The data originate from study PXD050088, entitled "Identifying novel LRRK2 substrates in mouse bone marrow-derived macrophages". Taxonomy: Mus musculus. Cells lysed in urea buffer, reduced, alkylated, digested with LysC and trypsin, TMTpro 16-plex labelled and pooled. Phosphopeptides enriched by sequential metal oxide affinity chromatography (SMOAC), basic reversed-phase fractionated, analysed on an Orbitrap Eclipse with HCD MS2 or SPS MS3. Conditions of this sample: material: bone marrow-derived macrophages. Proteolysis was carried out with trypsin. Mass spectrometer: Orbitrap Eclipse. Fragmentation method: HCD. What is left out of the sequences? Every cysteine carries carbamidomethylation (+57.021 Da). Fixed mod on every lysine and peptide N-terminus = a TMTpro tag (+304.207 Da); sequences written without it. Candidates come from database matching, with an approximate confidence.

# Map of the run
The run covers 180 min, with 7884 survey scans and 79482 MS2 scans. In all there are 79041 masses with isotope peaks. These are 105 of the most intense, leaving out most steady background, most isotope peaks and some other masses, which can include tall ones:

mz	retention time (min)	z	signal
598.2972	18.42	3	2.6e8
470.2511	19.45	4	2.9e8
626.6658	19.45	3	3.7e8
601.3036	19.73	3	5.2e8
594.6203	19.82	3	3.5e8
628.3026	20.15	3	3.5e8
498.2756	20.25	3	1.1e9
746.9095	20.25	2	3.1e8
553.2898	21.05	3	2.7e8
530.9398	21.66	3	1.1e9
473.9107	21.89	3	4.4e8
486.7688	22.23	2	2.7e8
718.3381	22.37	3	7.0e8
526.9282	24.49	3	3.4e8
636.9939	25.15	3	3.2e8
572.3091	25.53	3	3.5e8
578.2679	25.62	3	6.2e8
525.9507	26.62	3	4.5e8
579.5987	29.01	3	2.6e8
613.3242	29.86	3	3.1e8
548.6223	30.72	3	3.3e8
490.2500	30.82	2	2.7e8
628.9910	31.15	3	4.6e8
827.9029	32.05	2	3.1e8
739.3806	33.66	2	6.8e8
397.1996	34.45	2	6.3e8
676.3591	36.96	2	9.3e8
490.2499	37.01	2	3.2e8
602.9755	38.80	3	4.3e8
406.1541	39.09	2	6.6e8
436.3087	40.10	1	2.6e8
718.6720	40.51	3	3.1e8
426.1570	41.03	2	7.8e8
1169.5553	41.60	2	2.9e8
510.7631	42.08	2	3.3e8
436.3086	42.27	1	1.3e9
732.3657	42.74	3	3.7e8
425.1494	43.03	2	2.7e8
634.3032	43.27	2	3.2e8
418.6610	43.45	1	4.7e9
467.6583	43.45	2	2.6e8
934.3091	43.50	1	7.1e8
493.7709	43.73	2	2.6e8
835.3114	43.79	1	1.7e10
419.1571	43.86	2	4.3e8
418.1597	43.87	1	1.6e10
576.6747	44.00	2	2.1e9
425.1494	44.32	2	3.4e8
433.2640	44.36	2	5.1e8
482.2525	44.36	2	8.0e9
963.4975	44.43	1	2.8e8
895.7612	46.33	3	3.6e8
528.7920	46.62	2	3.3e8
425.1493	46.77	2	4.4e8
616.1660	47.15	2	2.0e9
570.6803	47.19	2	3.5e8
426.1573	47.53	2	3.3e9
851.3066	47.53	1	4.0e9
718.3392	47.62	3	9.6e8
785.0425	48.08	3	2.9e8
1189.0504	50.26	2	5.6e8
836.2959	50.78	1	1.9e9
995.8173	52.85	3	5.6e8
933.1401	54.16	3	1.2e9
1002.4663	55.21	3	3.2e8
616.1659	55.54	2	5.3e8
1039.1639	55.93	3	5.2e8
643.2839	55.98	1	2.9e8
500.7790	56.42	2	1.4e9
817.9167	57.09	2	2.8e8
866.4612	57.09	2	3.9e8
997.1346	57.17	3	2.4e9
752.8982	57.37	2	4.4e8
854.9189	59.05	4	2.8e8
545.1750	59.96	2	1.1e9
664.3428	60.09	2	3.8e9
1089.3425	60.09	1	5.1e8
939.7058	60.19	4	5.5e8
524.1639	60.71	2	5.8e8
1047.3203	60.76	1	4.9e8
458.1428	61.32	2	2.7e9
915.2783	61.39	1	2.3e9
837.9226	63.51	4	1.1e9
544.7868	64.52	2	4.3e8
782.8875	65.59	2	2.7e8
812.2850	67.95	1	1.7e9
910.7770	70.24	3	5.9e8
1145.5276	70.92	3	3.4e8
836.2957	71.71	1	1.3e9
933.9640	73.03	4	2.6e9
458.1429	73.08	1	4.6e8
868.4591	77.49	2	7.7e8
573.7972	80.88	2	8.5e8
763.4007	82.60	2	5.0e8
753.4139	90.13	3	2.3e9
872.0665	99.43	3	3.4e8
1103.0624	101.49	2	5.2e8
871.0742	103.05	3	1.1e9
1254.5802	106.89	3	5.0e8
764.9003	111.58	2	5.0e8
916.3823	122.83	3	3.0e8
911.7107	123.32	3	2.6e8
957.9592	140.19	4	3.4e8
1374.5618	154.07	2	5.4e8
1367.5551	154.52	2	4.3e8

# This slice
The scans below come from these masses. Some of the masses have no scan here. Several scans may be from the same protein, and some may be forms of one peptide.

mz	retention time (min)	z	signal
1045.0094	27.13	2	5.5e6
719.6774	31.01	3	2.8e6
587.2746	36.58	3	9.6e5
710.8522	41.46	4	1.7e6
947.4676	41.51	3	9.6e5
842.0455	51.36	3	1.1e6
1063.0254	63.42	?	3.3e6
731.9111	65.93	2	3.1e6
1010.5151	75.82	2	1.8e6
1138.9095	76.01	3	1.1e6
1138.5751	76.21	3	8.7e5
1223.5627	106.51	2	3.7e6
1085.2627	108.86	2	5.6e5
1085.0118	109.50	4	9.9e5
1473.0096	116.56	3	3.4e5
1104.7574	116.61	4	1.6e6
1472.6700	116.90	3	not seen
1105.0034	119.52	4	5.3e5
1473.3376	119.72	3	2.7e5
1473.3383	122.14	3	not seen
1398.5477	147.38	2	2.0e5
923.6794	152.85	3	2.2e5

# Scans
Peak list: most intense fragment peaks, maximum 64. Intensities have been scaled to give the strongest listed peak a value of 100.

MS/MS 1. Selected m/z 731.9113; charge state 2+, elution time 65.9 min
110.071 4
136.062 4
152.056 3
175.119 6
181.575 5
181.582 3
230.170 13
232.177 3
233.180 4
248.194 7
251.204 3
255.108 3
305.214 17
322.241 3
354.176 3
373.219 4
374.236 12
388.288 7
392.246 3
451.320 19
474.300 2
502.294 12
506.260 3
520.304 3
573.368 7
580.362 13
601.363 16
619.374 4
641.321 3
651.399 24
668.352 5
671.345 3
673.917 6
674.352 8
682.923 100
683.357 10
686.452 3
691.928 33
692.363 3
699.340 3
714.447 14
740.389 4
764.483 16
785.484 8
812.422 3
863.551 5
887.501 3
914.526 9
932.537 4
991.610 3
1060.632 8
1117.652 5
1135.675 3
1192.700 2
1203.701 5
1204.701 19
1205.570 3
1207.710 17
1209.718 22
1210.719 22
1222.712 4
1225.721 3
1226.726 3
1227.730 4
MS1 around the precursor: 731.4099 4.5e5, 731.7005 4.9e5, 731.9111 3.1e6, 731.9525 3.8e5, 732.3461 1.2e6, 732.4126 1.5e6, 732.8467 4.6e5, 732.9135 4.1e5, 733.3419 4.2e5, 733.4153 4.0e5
First choice: S(ph)QVIAEK
Estimated confidence: very strong
Source protein: Dedicator of cytokinesis protein 5 (Dock5, B2RY04)
Ions assigned:
  305.214 whole tag
  374.236 y4-NH3++
  451.320 y1
  502.294 b2-H3PO4
  580.362 y2
  601.363 b3-H3PO4
  651.399 y3
  671.345 a3
  682.923 precursor-H3PO4++
  699.340 b3
  714.447 b4-H3PO4
  764.483 y4
  785.484 b5-H3PO4
  812.422 b4
  863.551 y5
  914.526 b6-H3PO4
  991.610 y6

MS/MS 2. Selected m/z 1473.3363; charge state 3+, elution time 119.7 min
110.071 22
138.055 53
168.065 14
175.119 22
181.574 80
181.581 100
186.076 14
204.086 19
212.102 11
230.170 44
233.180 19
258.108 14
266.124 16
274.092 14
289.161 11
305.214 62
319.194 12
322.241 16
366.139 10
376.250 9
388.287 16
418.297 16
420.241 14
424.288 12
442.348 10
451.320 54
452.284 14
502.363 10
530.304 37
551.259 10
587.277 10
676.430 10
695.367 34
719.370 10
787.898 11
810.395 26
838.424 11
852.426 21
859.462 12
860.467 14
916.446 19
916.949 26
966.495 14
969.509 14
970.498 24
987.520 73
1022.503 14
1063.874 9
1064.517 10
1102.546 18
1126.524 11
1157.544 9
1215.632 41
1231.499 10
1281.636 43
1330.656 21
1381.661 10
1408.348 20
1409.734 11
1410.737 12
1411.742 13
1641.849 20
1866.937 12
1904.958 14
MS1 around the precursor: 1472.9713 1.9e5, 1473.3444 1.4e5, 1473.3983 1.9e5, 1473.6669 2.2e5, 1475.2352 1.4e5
First choice: FQDDRVT(ph)N(deam)GVHQEPNT(ph)GSSPGSPTLDIDQSIEQLNR selected as M+1
Estimated confidence: very weak
Close rivals: FQDDRVTNGVHQEPNTGSS(ph)PGS(ph)PTLDIDQSIEQLNR selected as M+2 [very weak]; FQDDRVT(ph)NGVHQEPNTGSSPGS(ph)PTLDIDQSIEQLNR selected as M+2 [very weak]; FQDDRVT(ph)NGVHQEPN(deam)T(ph)GSSPGSPTLDIDQSIEQLNR selected as M+1 [very weak]
Source protein: Tensin-3 (Tns3, Q5SSZ5), if the peptide is right
Ions assigned under the best match:
  110.071 immonium H
  175.119 y1
  289.161 y2
  305.214 whole tag
  424.288 a1
  452.284 b1
  530.304 y4
  695.367 b3
  810.395 b4
  859.462 y7
  860.467 y7 isotope
  966.495 b5
  969.509 y8-H2O
  970.498 y8-NH3
  987.520 y8
  1102.546 y9
  1215.632 y10
  1330.656 y11
  1641.849 y14

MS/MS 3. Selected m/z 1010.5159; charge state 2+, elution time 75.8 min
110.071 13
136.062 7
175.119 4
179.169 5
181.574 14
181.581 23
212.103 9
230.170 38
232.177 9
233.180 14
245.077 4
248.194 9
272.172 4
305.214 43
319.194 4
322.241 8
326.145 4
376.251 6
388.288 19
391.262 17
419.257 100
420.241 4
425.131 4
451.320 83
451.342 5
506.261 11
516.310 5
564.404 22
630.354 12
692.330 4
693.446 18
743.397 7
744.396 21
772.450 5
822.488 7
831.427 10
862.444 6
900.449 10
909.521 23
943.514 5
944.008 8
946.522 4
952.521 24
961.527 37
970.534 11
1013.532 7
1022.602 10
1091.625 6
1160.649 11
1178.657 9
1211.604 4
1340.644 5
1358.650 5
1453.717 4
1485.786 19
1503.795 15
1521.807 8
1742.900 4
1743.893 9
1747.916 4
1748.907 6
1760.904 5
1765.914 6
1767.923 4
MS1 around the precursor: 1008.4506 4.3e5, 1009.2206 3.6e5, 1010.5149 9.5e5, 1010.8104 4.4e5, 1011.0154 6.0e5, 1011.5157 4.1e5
First choice: NPNNSS(ph)LSEEIK
Estimated confidence: very strong
Source protein: FERRY endosomal RAB5 effector complex subunit 3 (Ferry3, Q91YN0)
Ions assigned:
  212.103 internal PN
  305.214 whole tag
  326.145 internal PNN
  391.262 a1
  419.257 b1
  451.320 y1
  516.310 b2
  564.404 y2
  630.354 b3
  693.446 y3
  744.396 b4
  822.488 y4
  831.427 b5
  900.449 b6-H3PO4
  909.521 y5
  961.527 precursor-H3PO4++
  1013.532 b7-H3PO4
  1022.602 y6
  1091.625 y7-H3PO4
  1178.657 y8-H3PO4
  1358.650 b10-H3PO4
  1503.795 y11-H3PO4

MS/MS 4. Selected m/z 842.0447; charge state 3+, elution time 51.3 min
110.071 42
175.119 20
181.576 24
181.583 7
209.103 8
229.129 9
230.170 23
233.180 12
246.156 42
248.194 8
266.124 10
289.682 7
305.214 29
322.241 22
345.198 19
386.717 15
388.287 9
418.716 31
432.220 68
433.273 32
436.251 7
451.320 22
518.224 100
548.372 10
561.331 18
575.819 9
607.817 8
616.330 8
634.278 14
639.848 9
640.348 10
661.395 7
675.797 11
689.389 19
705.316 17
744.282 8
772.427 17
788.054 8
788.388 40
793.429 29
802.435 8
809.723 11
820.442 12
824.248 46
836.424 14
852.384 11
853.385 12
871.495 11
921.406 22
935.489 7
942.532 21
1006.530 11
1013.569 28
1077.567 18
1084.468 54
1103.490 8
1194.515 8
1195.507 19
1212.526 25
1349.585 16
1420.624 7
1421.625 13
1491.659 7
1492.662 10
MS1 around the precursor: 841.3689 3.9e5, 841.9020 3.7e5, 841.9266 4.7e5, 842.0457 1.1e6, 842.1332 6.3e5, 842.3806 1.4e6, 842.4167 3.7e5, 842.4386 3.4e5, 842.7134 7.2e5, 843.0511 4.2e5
First choice: QQQM(ox)VAAHQYS(ph)FASDGEAR
Estimated confidence: very strong
Source protein: Tensin-3 (Tns3, Q5SSZ5)
Ions assigned:
  110.071 immonium H
  175.119 y1
  209.103 internal AH
  229.129 y2-NH3
  246.156 y2
  266.124 internal HQ
  305.214 whole tag
  432.220 y4
  433.273 b1
  561.331 b2
  607.817 b8++
  634.278 y6
  661.395 a3
  689.389 b3
  705.316 y7
  772.427 b4-CH4SO
  836.424 b4
  852.384 y8
  853.385 y8 isotope
  871.495 b5-CH4SO
  921.406 y9-H3PO4
  935.489 b5
  942.532 b6-CH4SO
  1006.530 b6
  1013.569 b7-CH4SO
  1077.567 b7
  1084.468 y10-H3PO4
  1212.526 y11-H3PO4
  1349.585 y12-H3PO4
  1420.624 y13-H3PO4
  1491.659 y14-H3PO4
  1492.662 y14-H3PO4 isotope

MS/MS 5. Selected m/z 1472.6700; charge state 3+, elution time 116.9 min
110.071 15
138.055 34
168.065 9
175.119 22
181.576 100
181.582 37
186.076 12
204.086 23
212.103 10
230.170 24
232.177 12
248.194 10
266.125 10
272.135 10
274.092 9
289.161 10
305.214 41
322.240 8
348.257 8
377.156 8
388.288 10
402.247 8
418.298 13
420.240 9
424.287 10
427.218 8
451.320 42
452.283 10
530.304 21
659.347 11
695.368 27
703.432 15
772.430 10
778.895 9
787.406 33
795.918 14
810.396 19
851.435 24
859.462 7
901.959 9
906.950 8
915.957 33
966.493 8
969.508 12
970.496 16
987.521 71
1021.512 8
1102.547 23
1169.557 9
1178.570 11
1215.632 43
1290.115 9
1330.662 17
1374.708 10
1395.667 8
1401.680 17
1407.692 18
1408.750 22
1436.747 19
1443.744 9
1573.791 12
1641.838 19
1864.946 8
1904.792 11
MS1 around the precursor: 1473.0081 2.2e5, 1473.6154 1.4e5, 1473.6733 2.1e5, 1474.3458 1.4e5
First choice: FQDDRVTNGVHQEPNTGSS(ph)PGS(ph)PTLDIDQSIEQLNR
Estimated confidence: moderate
Close rivals: FQDDRVTNGVHQEPNTGS(ph)SPGS(ph)PTLDIDQSIEQLNR [very weak]; FQDDRVTNGVHQEPNT(ph)GSSPGS(ph)PTLDIDQSIEQLNR [very weak]
Too few site-determining ions to place the modification firmly.
Source protein: Tensin-3 (Tns3, Q5SSZ5)
Ions assigned under the best match:
  110.071 immonium H
  175.119 y1
  212.103 internal PN
  266.125 internal HQ
  272.135 y2-NH3
  289.161 y2
  305.214 whole tag
  402.247 y3
  424.287 a1
  427.218 internal PTLD
  452.283 b1
  530.304 y4
  659.347 y5
  695.368 b3
  772.430 y6
  778.895 b11-NH3++
  787.406 b11++
  810.396 b4
  851.435 b12++
  859.462 y7
  906.950 b13-H2O++
  915.957 b13++
  966.493 b5
  969.508 y8-H2O
  970.496 y8-NH3
  987.521 y8
  1021.512 b15++
  1102.547 y9
  1178.570 b19-H3PO4++
  1215.632 y10
  1330.662 y11
  1408.750 a10
  1436.747 b10
  1443.744 y12
  1573.791 b11
  1641.838 y14
  1864.946 y17-H3PO4

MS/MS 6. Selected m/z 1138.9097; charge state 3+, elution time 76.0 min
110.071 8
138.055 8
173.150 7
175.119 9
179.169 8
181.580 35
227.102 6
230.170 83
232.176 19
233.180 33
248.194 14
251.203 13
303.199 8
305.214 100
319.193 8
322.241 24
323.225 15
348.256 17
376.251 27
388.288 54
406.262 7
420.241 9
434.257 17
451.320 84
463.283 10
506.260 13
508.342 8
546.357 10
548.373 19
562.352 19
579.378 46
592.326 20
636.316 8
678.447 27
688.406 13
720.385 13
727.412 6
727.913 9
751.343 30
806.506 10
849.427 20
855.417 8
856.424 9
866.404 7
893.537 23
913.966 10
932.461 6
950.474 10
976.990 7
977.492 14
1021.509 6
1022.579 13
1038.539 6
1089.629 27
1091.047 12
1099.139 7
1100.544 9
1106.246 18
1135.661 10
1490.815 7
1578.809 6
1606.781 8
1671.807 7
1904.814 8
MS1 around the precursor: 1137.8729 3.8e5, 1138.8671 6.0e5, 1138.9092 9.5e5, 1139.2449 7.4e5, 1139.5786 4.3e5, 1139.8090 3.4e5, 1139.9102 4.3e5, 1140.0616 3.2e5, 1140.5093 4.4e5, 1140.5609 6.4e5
First choice: ASEQETAKEEDGS(ph)VELESQVQK selected as M+1
Estimated confidence: very strong
Source protein: Protein ARK2N (Ark2n, Q8BH50)
Ions assigned:
  305.214 whole tag
  348.256 a1
  376.251 b1
  451.320 y1
  463.283 b2
  562.352 y2-NH3
  579.378 y2
  592.326 b3
  678.447 y3
  720.385 b4
  727.412 b8++
  727.913 b8++ isotope
  806.506 y4
  849.427 b5
  893.537 y5
  913.966 b11++
  932.461 b6-H2O
  950.474 b6
  976.990 b13-H3PO4++
  977.492 b13-H3PO4++ isotope
  1021.509 b7
  1022.579 y6
  1091.047 b15-H3PO4++
  1135.661 y7

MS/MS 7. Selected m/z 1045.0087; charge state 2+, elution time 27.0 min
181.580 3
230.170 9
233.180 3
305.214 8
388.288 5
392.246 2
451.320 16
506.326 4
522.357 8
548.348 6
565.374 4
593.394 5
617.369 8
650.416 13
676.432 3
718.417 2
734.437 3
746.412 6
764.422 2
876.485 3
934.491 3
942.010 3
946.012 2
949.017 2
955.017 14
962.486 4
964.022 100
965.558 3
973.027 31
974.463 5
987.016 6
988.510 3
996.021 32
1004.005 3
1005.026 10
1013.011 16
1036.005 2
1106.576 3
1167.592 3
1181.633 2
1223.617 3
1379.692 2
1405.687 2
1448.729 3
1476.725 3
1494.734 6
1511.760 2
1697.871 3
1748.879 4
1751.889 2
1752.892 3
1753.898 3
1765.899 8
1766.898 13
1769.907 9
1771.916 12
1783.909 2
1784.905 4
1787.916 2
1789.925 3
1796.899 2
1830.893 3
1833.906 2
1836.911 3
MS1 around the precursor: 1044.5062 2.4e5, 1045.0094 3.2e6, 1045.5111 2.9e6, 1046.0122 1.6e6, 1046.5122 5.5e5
First choice: SRSES(ph)ETSTM(ox)AAK
Estimated confidence: weak
Close rivals: SRS(ph)ESETSTM(ox)AAK [very weak]; SRSESETS(ph)TM(ox)AAK [very weak]; SRSESET(ph)STM(ox)AAK [very weak]
Too few site-determining ions to place the modification firmly.
Source protein: Protein ARK2N (Ark2n, Q8BH50)
Ions assigned under the best match:
  305.214 whole tag
  392.246 b1
  451.320 y1
  522.357 y2
  548.348 b2
  593.394 y3
  617.369 b3-H2O
  676.432 y4-CH4SO
  746.412 b4-H2O
  764.422 b4
  962.486 b6-H3PO4
  965.558 y7-CH4SO
  996.021 precursor-H3PO4++
  1013.011 precursor-CH4SO++
  1036.005 precursor-H2O++

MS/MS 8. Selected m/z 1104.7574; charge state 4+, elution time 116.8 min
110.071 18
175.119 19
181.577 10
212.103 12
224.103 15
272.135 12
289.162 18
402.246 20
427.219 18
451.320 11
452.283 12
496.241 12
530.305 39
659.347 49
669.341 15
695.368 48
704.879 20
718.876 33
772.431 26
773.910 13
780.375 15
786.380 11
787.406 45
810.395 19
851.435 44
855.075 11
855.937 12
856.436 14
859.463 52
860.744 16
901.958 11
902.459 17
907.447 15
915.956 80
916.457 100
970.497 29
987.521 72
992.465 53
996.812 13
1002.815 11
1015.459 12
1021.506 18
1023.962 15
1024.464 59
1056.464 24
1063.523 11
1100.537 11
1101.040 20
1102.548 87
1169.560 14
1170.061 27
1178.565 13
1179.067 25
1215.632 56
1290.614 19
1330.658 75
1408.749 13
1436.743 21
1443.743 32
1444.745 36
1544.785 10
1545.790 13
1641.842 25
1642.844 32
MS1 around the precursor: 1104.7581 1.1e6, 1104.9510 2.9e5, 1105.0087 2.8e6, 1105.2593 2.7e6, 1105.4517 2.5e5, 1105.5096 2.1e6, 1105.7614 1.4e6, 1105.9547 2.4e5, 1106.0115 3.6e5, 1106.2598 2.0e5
First choice: FQDDRVTNGVHQEPNTGSS(ph)PGS(ph)PTLDIDQSIEQLNR
Estimated confidence: moderate
Close rivals: FQDDRVTNGVHQEPNTGS(ph)SPGS(ph)PTLDIDQSIEQLNR [very weak]
Too few site-determining ions to place the modification firmly.
Source protein: Tensin-3 (Tns3, Q5SSZ5)
Ions assigned under the best match:
  110.071 immonium H
  175.119 y1
  212.103 internal PN
  272.135 y2-NH3
  289.162 y2
  402.246 y3
  427.219 internal PTLD
  452.283 b1
  530.305 y4
  659.347 y5
  669.341 b9++
  695.368 b3
  718.876 b10++
  772.431 y6
  787.406 b11++
  810.395 b4
  851.435 b12++
  855.937 y15-H3PO4++
  856.436 y15-H3PO4++ isotope
  859.463 y7
  907.447 b13-NH3++
  915.956 b13++
  916.457 b13++ isotope
  970.497 y8-NH3
  987.521 y8
  1021.506 b15++
  1056.464 y18-H2O++
  1063.523 b16-NH3++
  1100.537 b17++
  1101.040 b17++ isotope
  1102.548 y9
  1178.565 b19-H3PO4++
  1179.067 b19-H3PO4++ isotope
  1215.632 y10
  1330.658 y11
  1408.749 a10
  1436.743 b10
  1443.743 y12
  1444.745 y12 isotope
  1544.785 y13
  1545.790 y13 isotope
  1641.842 y14
  1642.844 y14 isotope

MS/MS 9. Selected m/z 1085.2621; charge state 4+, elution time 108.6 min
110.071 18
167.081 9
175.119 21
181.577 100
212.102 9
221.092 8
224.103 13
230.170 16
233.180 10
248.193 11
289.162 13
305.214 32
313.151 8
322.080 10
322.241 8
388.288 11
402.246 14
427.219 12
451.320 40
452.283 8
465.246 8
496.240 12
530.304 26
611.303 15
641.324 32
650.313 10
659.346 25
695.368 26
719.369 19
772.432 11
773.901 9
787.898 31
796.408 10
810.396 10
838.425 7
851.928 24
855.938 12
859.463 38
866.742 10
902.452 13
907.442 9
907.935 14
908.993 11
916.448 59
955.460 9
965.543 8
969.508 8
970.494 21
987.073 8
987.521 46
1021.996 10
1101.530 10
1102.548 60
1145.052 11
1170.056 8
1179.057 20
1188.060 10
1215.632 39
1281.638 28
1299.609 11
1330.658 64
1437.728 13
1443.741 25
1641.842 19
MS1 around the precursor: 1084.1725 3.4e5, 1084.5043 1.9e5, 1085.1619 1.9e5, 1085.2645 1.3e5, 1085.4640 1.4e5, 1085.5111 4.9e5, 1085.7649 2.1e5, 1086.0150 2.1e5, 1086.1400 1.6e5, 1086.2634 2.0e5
First choice: FQDDRVT(ph)N(deam)GVHQEPNTGSSPGSPTLDIDQSIEQLNR selected as M+1
Estimated confidence: strong
Source protein: Tensin-3 (Tns3, Q5SSZ5)
Ions assigned:
  110.071 immonium H
  175.119 y1
  212.102 internal PN
  289.162 y2
  305.214 whole tag
  313.151 internal PNT
  402.246 y3
  427.219 internal PTLD
  452.283 b1
  530.304 y4
  659.346 y5
  695.368 b3
  772.432 y6
  810.396 b4
  855.938 y15-H2O++
  859.463 y7
  907.442 b13-H3PO4++
  969.508 y8-H2O
  970.494 y8-NH3
  987.521 y8
  1102.548 y9
  1179.057 b19-H3PO4++
  1215.632 y10
  1299.609 b22-H3PO4++
  1330.658 y11
  1443.741 y12
  1641.842 y14

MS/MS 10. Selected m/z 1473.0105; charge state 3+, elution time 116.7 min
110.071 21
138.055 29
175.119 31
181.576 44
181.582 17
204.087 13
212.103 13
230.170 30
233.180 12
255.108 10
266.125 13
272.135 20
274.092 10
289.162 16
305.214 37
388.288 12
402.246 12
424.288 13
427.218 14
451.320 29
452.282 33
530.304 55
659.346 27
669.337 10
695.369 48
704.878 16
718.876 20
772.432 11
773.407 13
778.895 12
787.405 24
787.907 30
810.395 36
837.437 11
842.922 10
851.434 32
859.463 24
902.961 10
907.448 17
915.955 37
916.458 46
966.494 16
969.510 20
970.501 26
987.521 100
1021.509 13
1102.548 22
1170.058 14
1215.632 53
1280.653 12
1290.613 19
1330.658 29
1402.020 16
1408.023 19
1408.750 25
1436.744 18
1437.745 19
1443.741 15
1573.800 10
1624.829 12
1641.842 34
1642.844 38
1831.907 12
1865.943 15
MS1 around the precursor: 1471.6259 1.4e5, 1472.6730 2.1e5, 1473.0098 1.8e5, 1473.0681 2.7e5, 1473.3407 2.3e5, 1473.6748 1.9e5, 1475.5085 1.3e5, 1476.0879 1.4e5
First choice: FQDDRVTNGVHQEPNTGSS(ph)PGS(ph)PTLDIDQSIEQLNR selected as M+1
Estimated confidence: weak
Close rivals: FQDDRVTNGVHQEPNTGS(ph)SPGS(ph)PTLDIDQSIEQLNR selected as M+1 [very weak]; FQDDRVTNGVHQEPNTGS(ph)S(ph)PGSPTLDIDQSIEQLNR selected as M+1 [very weak]; FQDDRVTNGVHQEPNT(ph)GSSPGS(ph)PTLDIDQSIEQLNR selected as M+1 [very weak]
Too few site-determining ions to place the modification firmly.
Source protein: Tensin-3 (Tns3, Q5SSZ5)
Ions assigned under the best match:
  110.071 immonium H
  175.119 y1
  212.103 internal PN
  266.125 internal HQ
  272.135 y2-NH3
  289.162 y2
  305.214 whole tag
  402.246 y3
  424.288 a1
  427.218 internal PTLD
  452.282 b1
  530.304 y4
  659.346 y5
  669.337 b9++
  695.369 b3
  718.876 b10++
  772.432 y6
  778.895 b11-NH3++
  787.405 b11++
  787.907 b11++ isotope
  810.395 b4
  842.922 b12-NH3++
  851.434 b12++
  859.463 y7
  907.448 b13-NH3++
  915.955 b13++
  916.458 b13++ isotope
  966.494 b5
  969.510 y8-H2O
  970.501 y8-NH3
  987.521 y8
  1021.509 b15++
  1102.548 y9
  1215.632 y10
  1280.653 b8
  1330.658 y11
  1408.750 a10
  1436.744 b10
  1437.745 b10 isotope
  1443.741 y12
  1573.800 b11
  1624.829 y14-NH3
  1641.842 y14
  1642.844 y14 isotope

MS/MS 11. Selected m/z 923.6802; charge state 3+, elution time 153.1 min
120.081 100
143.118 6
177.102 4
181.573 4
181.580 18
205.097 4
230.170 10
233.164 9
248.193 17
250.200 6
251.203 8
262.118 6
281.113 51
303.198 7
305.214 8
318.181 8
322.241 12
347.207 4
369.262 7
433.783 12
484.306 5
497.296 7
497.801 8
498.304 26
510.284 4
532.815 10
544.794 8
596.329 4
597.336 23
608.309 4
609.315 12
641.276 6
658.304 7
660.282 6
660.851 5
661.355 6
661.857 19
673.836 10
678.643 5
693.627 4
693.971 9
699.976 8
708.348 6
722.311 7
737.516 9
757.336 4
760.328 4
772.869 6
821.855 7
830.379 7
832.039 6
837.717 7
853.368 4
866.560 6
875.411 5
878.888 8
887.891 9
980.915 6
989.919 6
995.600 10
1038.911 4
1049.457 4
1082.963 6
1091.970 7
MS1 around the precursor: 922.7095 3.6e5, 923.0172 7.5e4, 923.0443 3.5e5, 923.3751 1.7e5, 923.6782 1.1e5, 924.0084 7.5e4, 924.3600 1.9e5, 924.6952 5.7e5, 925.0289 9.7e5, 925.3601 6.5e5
First choice: unassigned

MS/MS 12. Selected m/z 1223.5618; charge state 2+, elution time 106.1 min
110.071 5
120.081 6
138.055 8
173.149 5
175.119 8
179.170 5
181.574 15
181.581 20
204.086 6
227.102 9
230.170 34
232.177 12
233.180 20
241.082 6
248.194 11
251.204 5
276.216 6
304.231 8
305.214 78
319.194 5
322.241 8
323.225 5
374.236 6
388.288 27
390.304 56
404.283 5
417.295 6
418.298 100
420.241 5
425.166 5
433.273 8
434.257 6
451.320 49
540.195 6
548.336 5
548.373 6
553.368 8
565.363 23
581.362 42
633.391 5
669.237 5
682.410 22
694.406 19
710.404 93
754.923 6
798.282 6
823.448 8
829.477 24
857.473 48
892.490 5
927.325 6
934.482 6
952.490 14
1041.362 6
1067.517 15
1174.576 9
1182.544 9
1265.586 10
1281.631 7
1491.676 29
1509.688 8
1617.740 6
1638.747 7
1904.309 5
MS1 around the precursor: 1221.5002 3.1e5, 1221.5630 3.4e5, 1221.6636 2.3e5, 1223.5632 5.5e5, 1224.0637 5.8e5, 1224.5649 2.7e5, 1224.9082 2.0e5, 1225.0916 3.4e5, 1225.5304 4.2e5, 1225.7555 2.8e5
First choice: IYEFPET(ph)DDEEENK
Estimated confidence: very strong
Source protein: Septin-7 (Septin7, O55131)
Ions assigned:
  120.081 immonium F
  227.102 internal PE
  305.214 whole tag
  390.304 a1
  418.298 b1
  451.320 y1
  548.336 y2-NH3
  553.368 a2
  565.363 y2
  581.362 b2
  682.410 a3
  694.406 y3
  710.404 b3
  823.448 y4
  829.477 a4
  857.473 b4
  934.482 y5-H2O
  952.490 y5
  1067.517 y6
  1174.576 precursor-H3PO4++
  1182.544 y7
  1265.586 y8-H3PO4
  1281.631 b8-H3PO4
  1491.676 y10-H3PO4
  1638.747 y11-H3PO4

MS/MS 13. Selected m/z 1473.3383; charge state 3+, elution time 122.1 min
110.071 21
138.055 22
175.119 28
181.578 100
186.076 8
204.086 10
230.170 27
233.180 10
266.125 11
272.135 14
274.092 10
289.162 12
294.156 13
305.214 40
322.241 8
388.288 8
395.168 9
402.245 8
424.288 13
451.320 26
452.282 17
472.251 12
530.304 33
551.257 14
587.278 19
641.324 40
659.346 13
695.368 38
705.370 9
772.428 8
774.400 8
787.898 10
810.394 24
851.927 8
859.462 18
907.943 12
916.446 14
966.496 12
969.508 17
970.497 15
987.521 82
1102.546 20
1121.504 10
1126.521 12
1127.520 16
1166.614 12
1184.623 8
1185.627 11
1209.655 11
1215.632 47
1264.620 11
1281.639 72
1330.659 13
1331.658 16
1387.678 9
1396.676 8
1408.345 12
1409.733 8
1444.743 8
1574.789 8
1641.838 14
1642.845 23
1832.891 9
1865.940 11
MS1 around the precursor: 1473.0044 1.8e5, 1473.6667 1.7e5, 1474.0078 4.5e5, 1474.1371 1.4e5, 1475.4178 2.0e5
First choice: FQDDRVTN(deam)GVHQEPNT(ph)GS(ph)SPGSPTLDIDQSIEQLNR selected as M+1
Estimated confidence: strong
Source protein: Tensin-3 (Tns3, Q5SSZ5)
Ions assigned:
  110.071 immonium H
  175.119 y1
  266.125 internal HQ
  272.135 y2-NH3
  289.162 y2
  294.156 internal GVH
  305.214 whole tag
  395.168 internal HQE
  402.245 y3
  424.288 a1
  452.282 b1
  472.251 internal DRVT
  530.304 y4
  641.324 b8++
  659.346 y5
  695.368 b3
  772.428 y6
  787.898 b11++
  810.394 b4
  851.927 b12++
  859.462 y7
  907.943 b13-NH3++
  916.446 b13++
  966.496 b5
  969.508 y8-H2O
  970.497 y8-NH3
  987.521 y8
  1102.546 y9
  1166.614 b7
  1215.632 y10
  1264.620 b8-NH3
  1281.639 b8
  1330.659 y11
  1331.658 y11 isotope
  1574.789 b11
  1641.838 y14
  1642.845 y14 isotope

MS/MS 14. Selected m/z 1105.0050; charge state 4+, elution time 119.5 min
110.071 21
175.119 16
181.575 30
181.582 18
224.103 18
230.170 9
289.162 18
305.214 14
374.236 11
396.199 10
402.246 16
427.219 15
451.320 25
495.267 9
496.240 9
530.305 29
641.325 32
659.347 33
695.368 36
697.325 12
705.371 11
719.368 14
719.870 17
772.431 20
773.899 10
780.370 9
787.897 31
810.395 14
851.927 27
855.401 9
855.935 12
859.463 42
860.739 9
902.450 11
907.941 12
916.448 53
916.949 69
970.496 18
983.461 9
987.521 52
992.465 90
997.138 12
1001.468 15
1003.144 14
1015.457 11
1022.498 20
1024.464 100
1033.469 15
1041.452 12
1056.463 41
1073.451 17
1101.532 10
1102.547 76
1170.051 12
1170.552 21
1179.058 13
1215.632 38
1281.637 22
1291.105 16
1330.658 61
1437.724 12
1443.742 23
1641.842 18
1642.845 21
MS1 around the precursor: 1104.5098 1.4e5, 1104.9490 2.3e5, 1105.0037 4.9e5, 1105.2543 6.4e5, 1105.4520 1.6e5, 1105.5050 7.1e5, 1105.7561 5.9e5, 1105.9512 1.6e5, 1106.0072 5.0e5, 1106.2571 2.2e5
First choice: FQDDRVTN(deam)GVHQEPNTGSS(ph)PGS(ph)PTLDIDQSIEQLNR
Estimated confidence: strong
Source protein: Tensin-3 (Tns3, Q5SSZ5)
Ions assigned:
  110.071 immonium H
  175.119 y1
  289.162 y2
  305.214 whole tag
  402.246 y3
  427.219 internal PTLD
  530.305 y4
  641.325 b8++
  659.347 y5
  695.368 b3
  719.368 b10++
  719.870 b10++ isotope
  772.431 y6
  787.897 b11++
  810.395 b4
  851.927 b12++
  855.935 y15-H3PO4++
  859.463 y7
  907.941 b13-NH3++
  916.448 b13++
  916.949 b13++ isotope
  970.496 y8-NH3
  987.521 y8
  1056.463 y18-H2O++
  1102.547 y9
  1179.058 b19-H3PO4++
  1215.632 y10
  1281.637 b8
  1330.658 y11
  1437.724 b10
  1443.742 y12
  1641.842 y14
  1642.845 y14 isotope

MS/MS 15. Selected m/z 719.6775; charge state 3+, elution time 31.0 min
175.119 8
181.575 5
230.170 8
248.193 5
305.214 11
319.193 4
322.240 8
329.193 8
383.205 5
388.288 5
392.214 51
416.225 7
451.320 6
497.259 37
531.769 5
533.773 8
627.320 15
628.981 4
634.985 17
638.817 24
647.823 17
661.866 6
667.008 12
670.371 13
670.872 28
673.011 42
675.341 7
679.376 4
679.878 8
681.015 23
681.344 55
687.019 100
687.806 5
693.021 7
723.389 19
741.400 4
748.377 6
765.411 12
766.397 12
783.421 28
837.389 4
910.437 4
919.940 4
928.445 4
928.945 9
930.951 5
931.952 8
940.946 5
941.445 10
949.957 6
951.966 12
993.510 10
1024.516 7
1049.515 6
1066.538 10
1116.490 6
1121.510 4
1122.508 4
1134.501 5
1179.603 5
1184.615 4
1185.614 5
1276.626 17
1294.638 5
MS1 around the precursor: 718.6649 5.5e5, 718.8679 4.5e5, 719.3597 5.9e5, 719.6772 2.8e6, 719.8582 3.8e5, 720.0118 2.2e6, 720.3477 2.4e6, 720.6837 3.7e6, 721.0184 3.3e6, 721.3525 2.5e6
First choice: CSGRLDS(ph)VDGPGRSPGR
Estimated confidence: strong
Source protein: Tensin-3 (Tns3, Q5SSZ5)
Ions assigned:
  175.119 y1
  305.214 whole tag
  329.193 y3
  383.205 b4++
  392.214 y8++
  416.225 y4
  497.259 b6++
  531.769 b7-H3PO4++
  533.773 y11-H3PO4++
  638.817 b9-H3PO4++
  647.823 y13-H3PO4++
  687.019 precursor-H3PO4+++
  687.806 b9++
  748.377 b4-NH3
  766.397 y8-NH3
  783.421 y8
  993.510 b6
  1066.538 y11-H3PO4
  1276.626 b9-H3PO4
  1294.638 y13-H3PO4

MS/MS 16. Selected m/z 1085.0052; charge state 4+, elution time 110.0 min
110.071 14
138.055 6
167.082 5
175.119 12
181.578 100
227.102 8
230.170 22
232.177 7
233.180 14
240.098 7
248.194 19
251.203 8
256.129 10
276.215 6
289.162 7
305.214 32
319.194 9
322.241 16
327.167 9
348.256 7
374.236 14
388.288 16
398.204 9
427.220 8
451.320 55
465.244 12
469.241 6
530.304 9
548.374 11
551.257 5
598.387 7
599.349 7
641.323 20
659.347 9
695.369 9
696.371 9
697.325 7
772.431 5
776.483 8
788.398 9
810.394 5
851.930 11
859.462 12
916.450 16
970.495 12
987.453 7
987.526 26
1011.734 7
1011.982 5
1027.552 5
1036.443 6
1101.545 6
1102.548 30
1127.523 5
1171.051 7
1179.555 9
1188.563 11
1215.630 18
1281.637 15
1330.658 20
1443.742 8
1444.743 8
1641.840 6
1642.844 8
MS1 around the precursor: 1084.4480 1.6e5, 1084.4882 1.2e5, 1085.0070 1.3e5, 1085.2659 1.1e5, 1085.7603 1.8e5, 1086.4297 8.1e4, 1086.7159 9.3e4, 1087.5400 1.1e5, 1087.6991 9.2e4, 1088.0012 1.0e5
First choice: FQDDRVT(ph)N(deam)GVHQEPNTGSSPGSPTLDIDQSIEQLNR
Estimated confidence: very weak
Close rivals: FQDDRVTNGVHQEPNTGSSPGS(ph)PTLDIDQSIEQLNR selected as M+1 [very weak]; FQDDRVTNGVHQEPNTGSS(ph)PGSPTLDIDQSIEQLNR selected as M+1 [very weak]; FQDDRVT(ph)NGVHQEPN(deam)TGSSPGSPTLDIDQSIEQLNR [very weak]
Source protein: Tensin-3 (Tns3, Q5SSZ5), if the peptide is right
Ions assigned under the best match:
  110.071 immonium H
  175.119 y1
  289.162 y2
  305.214 whole tag
  427.220 internal PTLD
  530.304 y4
  659.347 y5
  695.369 b3
  772.431 y6
  810.394 b4
  859.462 y7
  970.495 y8-NH3
  987.526 y8
  1102.548 y9
  1215.630 y10
  1330.658 y11
  1443.742 y12
  1444.743 y12 isotope
  1641.840 y14
  1642.844 y14 isotope

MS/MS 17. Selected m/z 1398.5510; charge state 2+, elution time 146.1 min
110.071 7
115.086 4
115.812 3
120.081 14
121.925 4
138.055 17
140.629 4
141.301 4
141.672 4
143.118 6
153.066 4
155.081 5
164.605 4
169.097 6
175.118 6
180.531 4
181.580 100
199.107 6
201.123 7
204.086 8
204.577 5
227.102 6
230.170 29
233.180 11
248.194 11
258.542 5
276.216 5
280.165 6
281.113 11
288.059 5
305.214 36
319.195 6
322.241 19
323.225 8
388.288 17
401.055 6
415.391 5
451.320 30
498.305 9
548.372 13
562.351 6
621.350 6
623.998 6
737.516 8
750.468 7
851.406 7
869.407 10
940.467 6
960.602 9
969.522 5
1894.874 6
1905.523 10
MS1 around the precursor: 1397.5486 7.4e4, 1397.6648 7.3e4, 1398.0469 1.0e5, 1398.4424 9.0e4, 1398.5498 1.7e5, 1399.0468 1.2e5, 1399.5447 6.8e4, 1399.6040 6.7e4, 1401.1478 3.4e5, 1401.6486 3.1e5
First choice: none found

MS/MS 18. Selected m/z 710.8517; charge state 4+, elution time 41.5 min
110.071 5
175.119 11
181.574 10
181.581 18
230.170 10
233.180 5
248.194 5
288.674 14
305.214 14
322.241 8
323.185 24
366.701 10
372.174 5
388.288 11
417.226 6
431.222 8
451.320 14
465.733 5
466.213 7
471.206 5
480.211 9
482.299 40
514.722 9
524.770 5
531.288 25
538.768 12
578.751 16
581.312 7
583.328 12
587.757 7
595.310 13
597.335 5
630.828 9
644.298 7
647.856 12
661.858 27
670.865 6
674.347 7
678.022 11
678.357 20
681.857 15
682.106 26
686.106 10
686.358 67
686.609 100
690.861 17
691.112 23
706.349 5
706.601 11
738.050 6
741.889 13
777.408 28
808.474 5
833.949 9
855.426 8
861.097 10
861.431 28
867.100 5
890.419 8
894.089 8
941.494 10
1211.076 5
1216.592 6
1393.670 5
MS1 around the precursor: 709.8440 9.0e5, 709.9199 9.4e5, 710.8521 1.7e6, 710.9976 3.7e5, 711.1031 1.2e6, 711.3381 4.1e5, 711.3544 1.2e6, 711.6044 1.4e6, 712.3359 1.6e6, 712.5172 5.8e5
First choice: RDS(ph)SESQLASTESDKPTTGR
Estimated confidence: very strong
Source protein: Protein ARK2N (Ark2n, Q8BH50)
Ions assigned:
  175.119 y1
  288.674 b2++
  305.214 whole tag
  323.185 b3-H3PO4++
  366.701 b4-H3PO4++
  372.174 b3++
  431.222 b5-H3PO4++
  471.206 b5-H2O++
  480.211 b5++
  482.299 y6++
  514.722 b6-H2O++
  531.288 y5
  538.768 b7-H3PO4++
  578.751 b7-H2O++
  583.328 y8++
  587.757 b7++
  595.310 b8-H3PO4++
  630.828 b9-H3PO4++
  644.298 b8++
  674.347 b10-H3PO4++
  686.358 precursor-H3PO4++++
  686.609 precursor-H3PO4++++ isotope
  706.349 precursor-H2O++++
  706.601 precursor-NH3++++
  741.889 y11++
  777.408 y12++
  833.949 y13++
  861.431 b5-H3PO4
  890.419 b14-H3PO4++
  941.494 y15++

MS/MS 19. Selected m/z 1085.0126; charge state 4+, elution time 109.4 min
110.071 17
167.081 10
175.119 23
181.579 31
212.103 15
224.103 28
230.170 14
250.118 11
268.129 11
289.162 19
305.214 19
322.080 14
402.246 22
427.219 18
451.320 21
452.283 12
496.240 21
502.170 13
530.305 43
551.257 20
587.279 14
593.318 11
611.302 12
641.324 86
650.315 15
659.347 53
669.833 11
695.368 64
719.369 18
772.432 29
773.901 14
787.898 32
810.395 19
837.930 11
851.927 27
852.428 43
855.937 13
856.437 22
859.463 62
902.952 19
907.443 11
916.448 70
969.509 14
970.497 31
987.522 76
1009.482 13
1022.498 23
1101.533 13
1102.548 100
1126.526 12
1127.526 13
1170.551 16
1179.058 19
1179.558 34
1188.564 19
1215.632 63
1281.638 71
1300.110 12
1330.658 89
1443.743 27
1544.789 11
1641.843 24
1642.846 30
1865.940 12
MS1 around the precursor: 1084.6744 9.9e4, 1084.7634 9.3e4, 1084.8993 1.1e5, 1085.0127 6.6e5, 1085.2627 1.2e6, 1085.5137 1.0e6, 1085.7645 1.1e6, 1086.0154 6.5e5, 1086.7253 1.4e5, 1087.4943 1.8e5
Against scan 14, the neutral mass is about 79.97 Da lighter. The peaks in common include that scan's y6, y7, y8, y9, y10, y11, y12 and y14.
First choice: FQDDRVTN(deam)GVHQEPNT(ph)GSSPGSPTLDIDQSIEQLNR
Estimated confidence: strong
Source protein: Tensin-3 (Tns3, Q5SSZ5)
Ions assigned:
  110.071 immonium H
  175.119 y1
  212.103 internal PN
  289.162 y2
  305.214 whole tag
  402.246 y3
  427.219 internal PTLD
  452.283 b1
  530.305 y4
  611.302 b13+++
  641.324 b8++
  659.347 y5
  669.833 b9++
  695.368 b3
  719.369 b10++
  772.432 y6
  787.898 b11++
  810.395 b4
  851.927 b12++
  852.428 b12++ isotope
  855.937 y15-H2O++
  856.437 y15-H2O++ isotope
  859.463 y7
  907.443 b13-H2O++
  916.448 b13++
  969.509 y8-H2O
  970.497 y8-NH3
  987.522 y8
  1102.548 y9
  1179.058 b19-H3PO4++
  1179.558 b19-H3PO4++ isotope
  1215.632 y10
  1281.638 b8
  1330.658 y11
  1443.743 y12
  1544.789 y13
  1641.843 y14
  1642.846 y14 isotope

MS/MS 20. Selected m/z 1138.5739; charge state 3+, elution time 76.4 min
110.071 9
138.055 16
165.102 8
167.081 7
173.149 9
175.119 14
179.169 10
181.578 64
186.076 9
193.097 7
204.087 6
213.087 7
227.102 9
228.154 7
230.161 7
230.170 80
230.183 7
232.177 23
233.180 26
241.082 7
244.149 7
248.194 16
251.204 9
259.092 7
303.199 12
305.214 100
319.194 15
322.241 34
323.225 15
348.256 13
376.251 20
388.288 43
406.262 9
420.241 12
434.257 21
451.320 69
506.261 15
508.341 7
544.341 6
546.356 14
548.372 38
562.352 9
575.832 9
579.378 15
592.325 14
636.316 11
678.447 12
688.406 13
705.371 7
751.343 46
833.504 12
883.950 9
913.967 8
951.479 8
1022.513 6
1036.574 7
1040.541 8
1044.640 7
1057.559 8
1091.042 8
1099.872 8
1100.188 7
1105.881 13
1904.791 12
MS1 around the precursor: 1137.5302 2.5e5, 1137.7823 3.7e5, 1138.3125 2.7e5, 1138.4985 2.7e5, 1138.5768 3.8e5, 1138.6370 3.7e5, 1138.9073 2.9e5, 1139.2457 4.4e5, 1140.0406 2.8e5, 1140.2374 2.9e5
First choice: ASEQETAKEEDGSVELES(ph)QVQK
Estimated confidence: weak
Close rivals: ASEQETAKEEDGS(ph)VELESQVQK [very weak]; ASEQET(ph)AKEEDGSVELESQVQK [very weak]
Too few site-determining ions to place the modification firmly.
Source protein: Protein ARK2N (Ark2n, Q8BH50)
Ions assigned under the best match:
  305.214 whole tag
  348.256 a1
  376.251 b1
  451.320 y1
  562.352 y2-NH3
  579.378 y2
  592.325 b3
  678.447 y3
  913.967 b11++
  1091.042 b15-H2O++

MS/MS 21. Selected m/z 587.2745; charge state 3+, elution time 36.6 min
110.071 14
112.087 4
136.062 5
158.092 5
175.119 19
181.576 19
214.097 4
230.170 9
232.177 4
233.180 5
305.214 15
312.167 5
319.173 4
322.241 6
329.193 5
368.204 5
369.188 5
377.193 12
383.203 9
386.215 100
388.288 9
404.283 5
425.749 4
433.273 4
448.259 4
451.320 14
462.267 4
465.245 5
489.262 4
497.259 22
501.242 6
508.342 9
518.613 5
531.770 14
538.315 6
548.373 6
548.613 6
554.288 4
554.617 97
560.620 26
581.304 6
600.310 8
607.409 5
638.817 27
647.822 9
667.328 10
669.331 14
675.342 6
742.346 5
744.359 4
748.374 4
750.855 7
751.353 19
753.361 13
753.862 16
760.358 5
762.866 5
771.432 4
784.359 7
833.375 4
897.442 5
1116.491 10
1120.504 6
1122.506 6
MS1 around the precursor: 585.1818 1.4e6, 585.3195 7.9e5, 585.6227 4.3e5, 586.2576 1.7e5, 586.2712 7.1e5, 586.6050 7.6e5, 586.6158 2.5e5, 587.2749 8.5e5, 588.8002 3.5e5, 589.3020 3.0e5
Relative to scan 15, this peptide measures about 397.21 Da lighter. Shared peaks include scan 15's b4++, b6++, y1 and y3. Moved by the same mass: that scan's y8 to 386.215 (y4 here).
First choice: CSGRLDS(ph)VDGPGR
Estimated confidence: very strong
Source protein: Tensin-3 (Tns3, Q5SSZ5)
Ions assigned:
  112.087 immonium R-NH3
  158.092 y1-NH3
  175.119 y1
  305.214 whole tag
  312.167 y3-NH3
  329.193 y3
  368.204 y4-H2O
  369.188 y4-NH3
  383.203 b4++
  386.215 y4
  465.245 b1
  497.259 b6++
  501.242 y5
  531.770 b7-H3PO4++
  554.617 precursor-H3PO4+++
  581.304 a3
  600.310 y6
  638.817 b9-H3PO4++
  667.328 b10-H3PO4++
  669.331 y7-H3PO4
  744.359 b12-H3PO4++
  748.374 b4-NH3
  784.359 y8-H3PO4
  897.442 y9-H3PO4

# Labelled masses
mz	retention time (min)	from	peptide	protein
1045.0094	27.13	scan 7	SRSES(ph)ETSTM(ox)AAK (site uncertain)	Ark2n
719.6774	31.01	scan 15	CSGRLDS(ph)VDGPGRSPGR	Tns3
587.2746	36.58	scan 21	CSGRLDS(ph)VDGPGR	Tns3
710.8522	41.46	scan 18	RDS(ph)SESQLASTESDKPTTGR	Ark2n
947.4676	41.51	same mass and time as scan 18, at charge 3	RDS(ph)SESQLASTESDKPTTGR	Ark2n
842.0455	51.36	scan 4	QQQM(ox)VAAHQYS(ph)FASDGEAR	Tns3
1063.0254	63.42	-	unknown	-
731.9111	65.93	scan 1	S(ph)QVIAEK	Dock5
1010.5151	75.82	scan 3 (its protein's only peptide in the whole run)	NPNNSS(ph)LSEEIK	Ferry3 (rests on one peptide)
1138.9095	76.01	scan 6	ASEQETAKEEDGS(ph)VELESQVQK selected as M+1	Ark2n
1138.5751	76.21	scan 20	ASEQETAKEEDGSVELES(ph)QVQK (site uncertain)	Ark2n
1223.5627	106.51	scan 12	IYEFPET(ph)DDEEENK	Septin7
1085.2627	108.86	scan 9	FQDDRVT(ph)N(deam)GVHQEPNTGSSPGSPTLDIDQSIEQLNR selected as M+1	Tns3
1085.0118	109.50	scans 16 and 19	FQDDRVTN(deam)GVHQEPNT(ph)GSSPGSPTLDIDQSIEQLNR	Tns3
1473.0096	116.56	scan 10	FQDDRVTNGVHQEPNTGSS(ph)PGS(ph)PTLDIDQSIEQLNR selected as M+1 (site uncertain)	Tns3
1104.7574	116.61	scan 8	FQDDRVTNGVHQEPNTGSS(ph)PGS(ph)PTLDIDQSIEQLNR (site uncertain)	Tns3
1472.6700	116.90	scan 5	FQDDRVTNGVHQEPNTGSS(ph)PGS(ph)PTLDIDQSIEQLNR (site uncertain)	Tns3
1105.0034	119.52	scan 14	FQDDRVTN(deam)GVHQEPNTGSS(ph)PGS(ph)PTLDIDQSIEQLNR	Tns3
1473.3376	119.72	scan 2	FQDDRVT(ph)N(deam)GVHQEPNT(ph)GSSPGSPTLDIDQSIEQLNR selected as M+1 (only a guess)	Tns3, if the peptide is right
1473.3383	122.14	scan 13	FQDDRVTN(deam)GVHQEPNT(ph)GS(ph)SPGSPTLDIDQSIEQLNR selected as M+1	Tns3
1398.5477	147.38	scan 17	unknown	-
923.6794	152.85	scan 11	unknown	-

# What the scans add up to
- Scans 4, 5, 8, 9, 10, 13, 14, 15, 19 and 21: 4 peptides of Tensin-3 (Tns3, Q5SSZ5). These scans cover residues 592-610, 669-704 and 739-755 of its 1440 residues. Scans 2 and 16 may belong here too.
- Scans 6, 7, 18 and 20: 3 peptides of Protein ARK2N (Ark2n, Q8BH50). These scans cover residues 22-43, 64-83 and 143-155 of its 245 residues.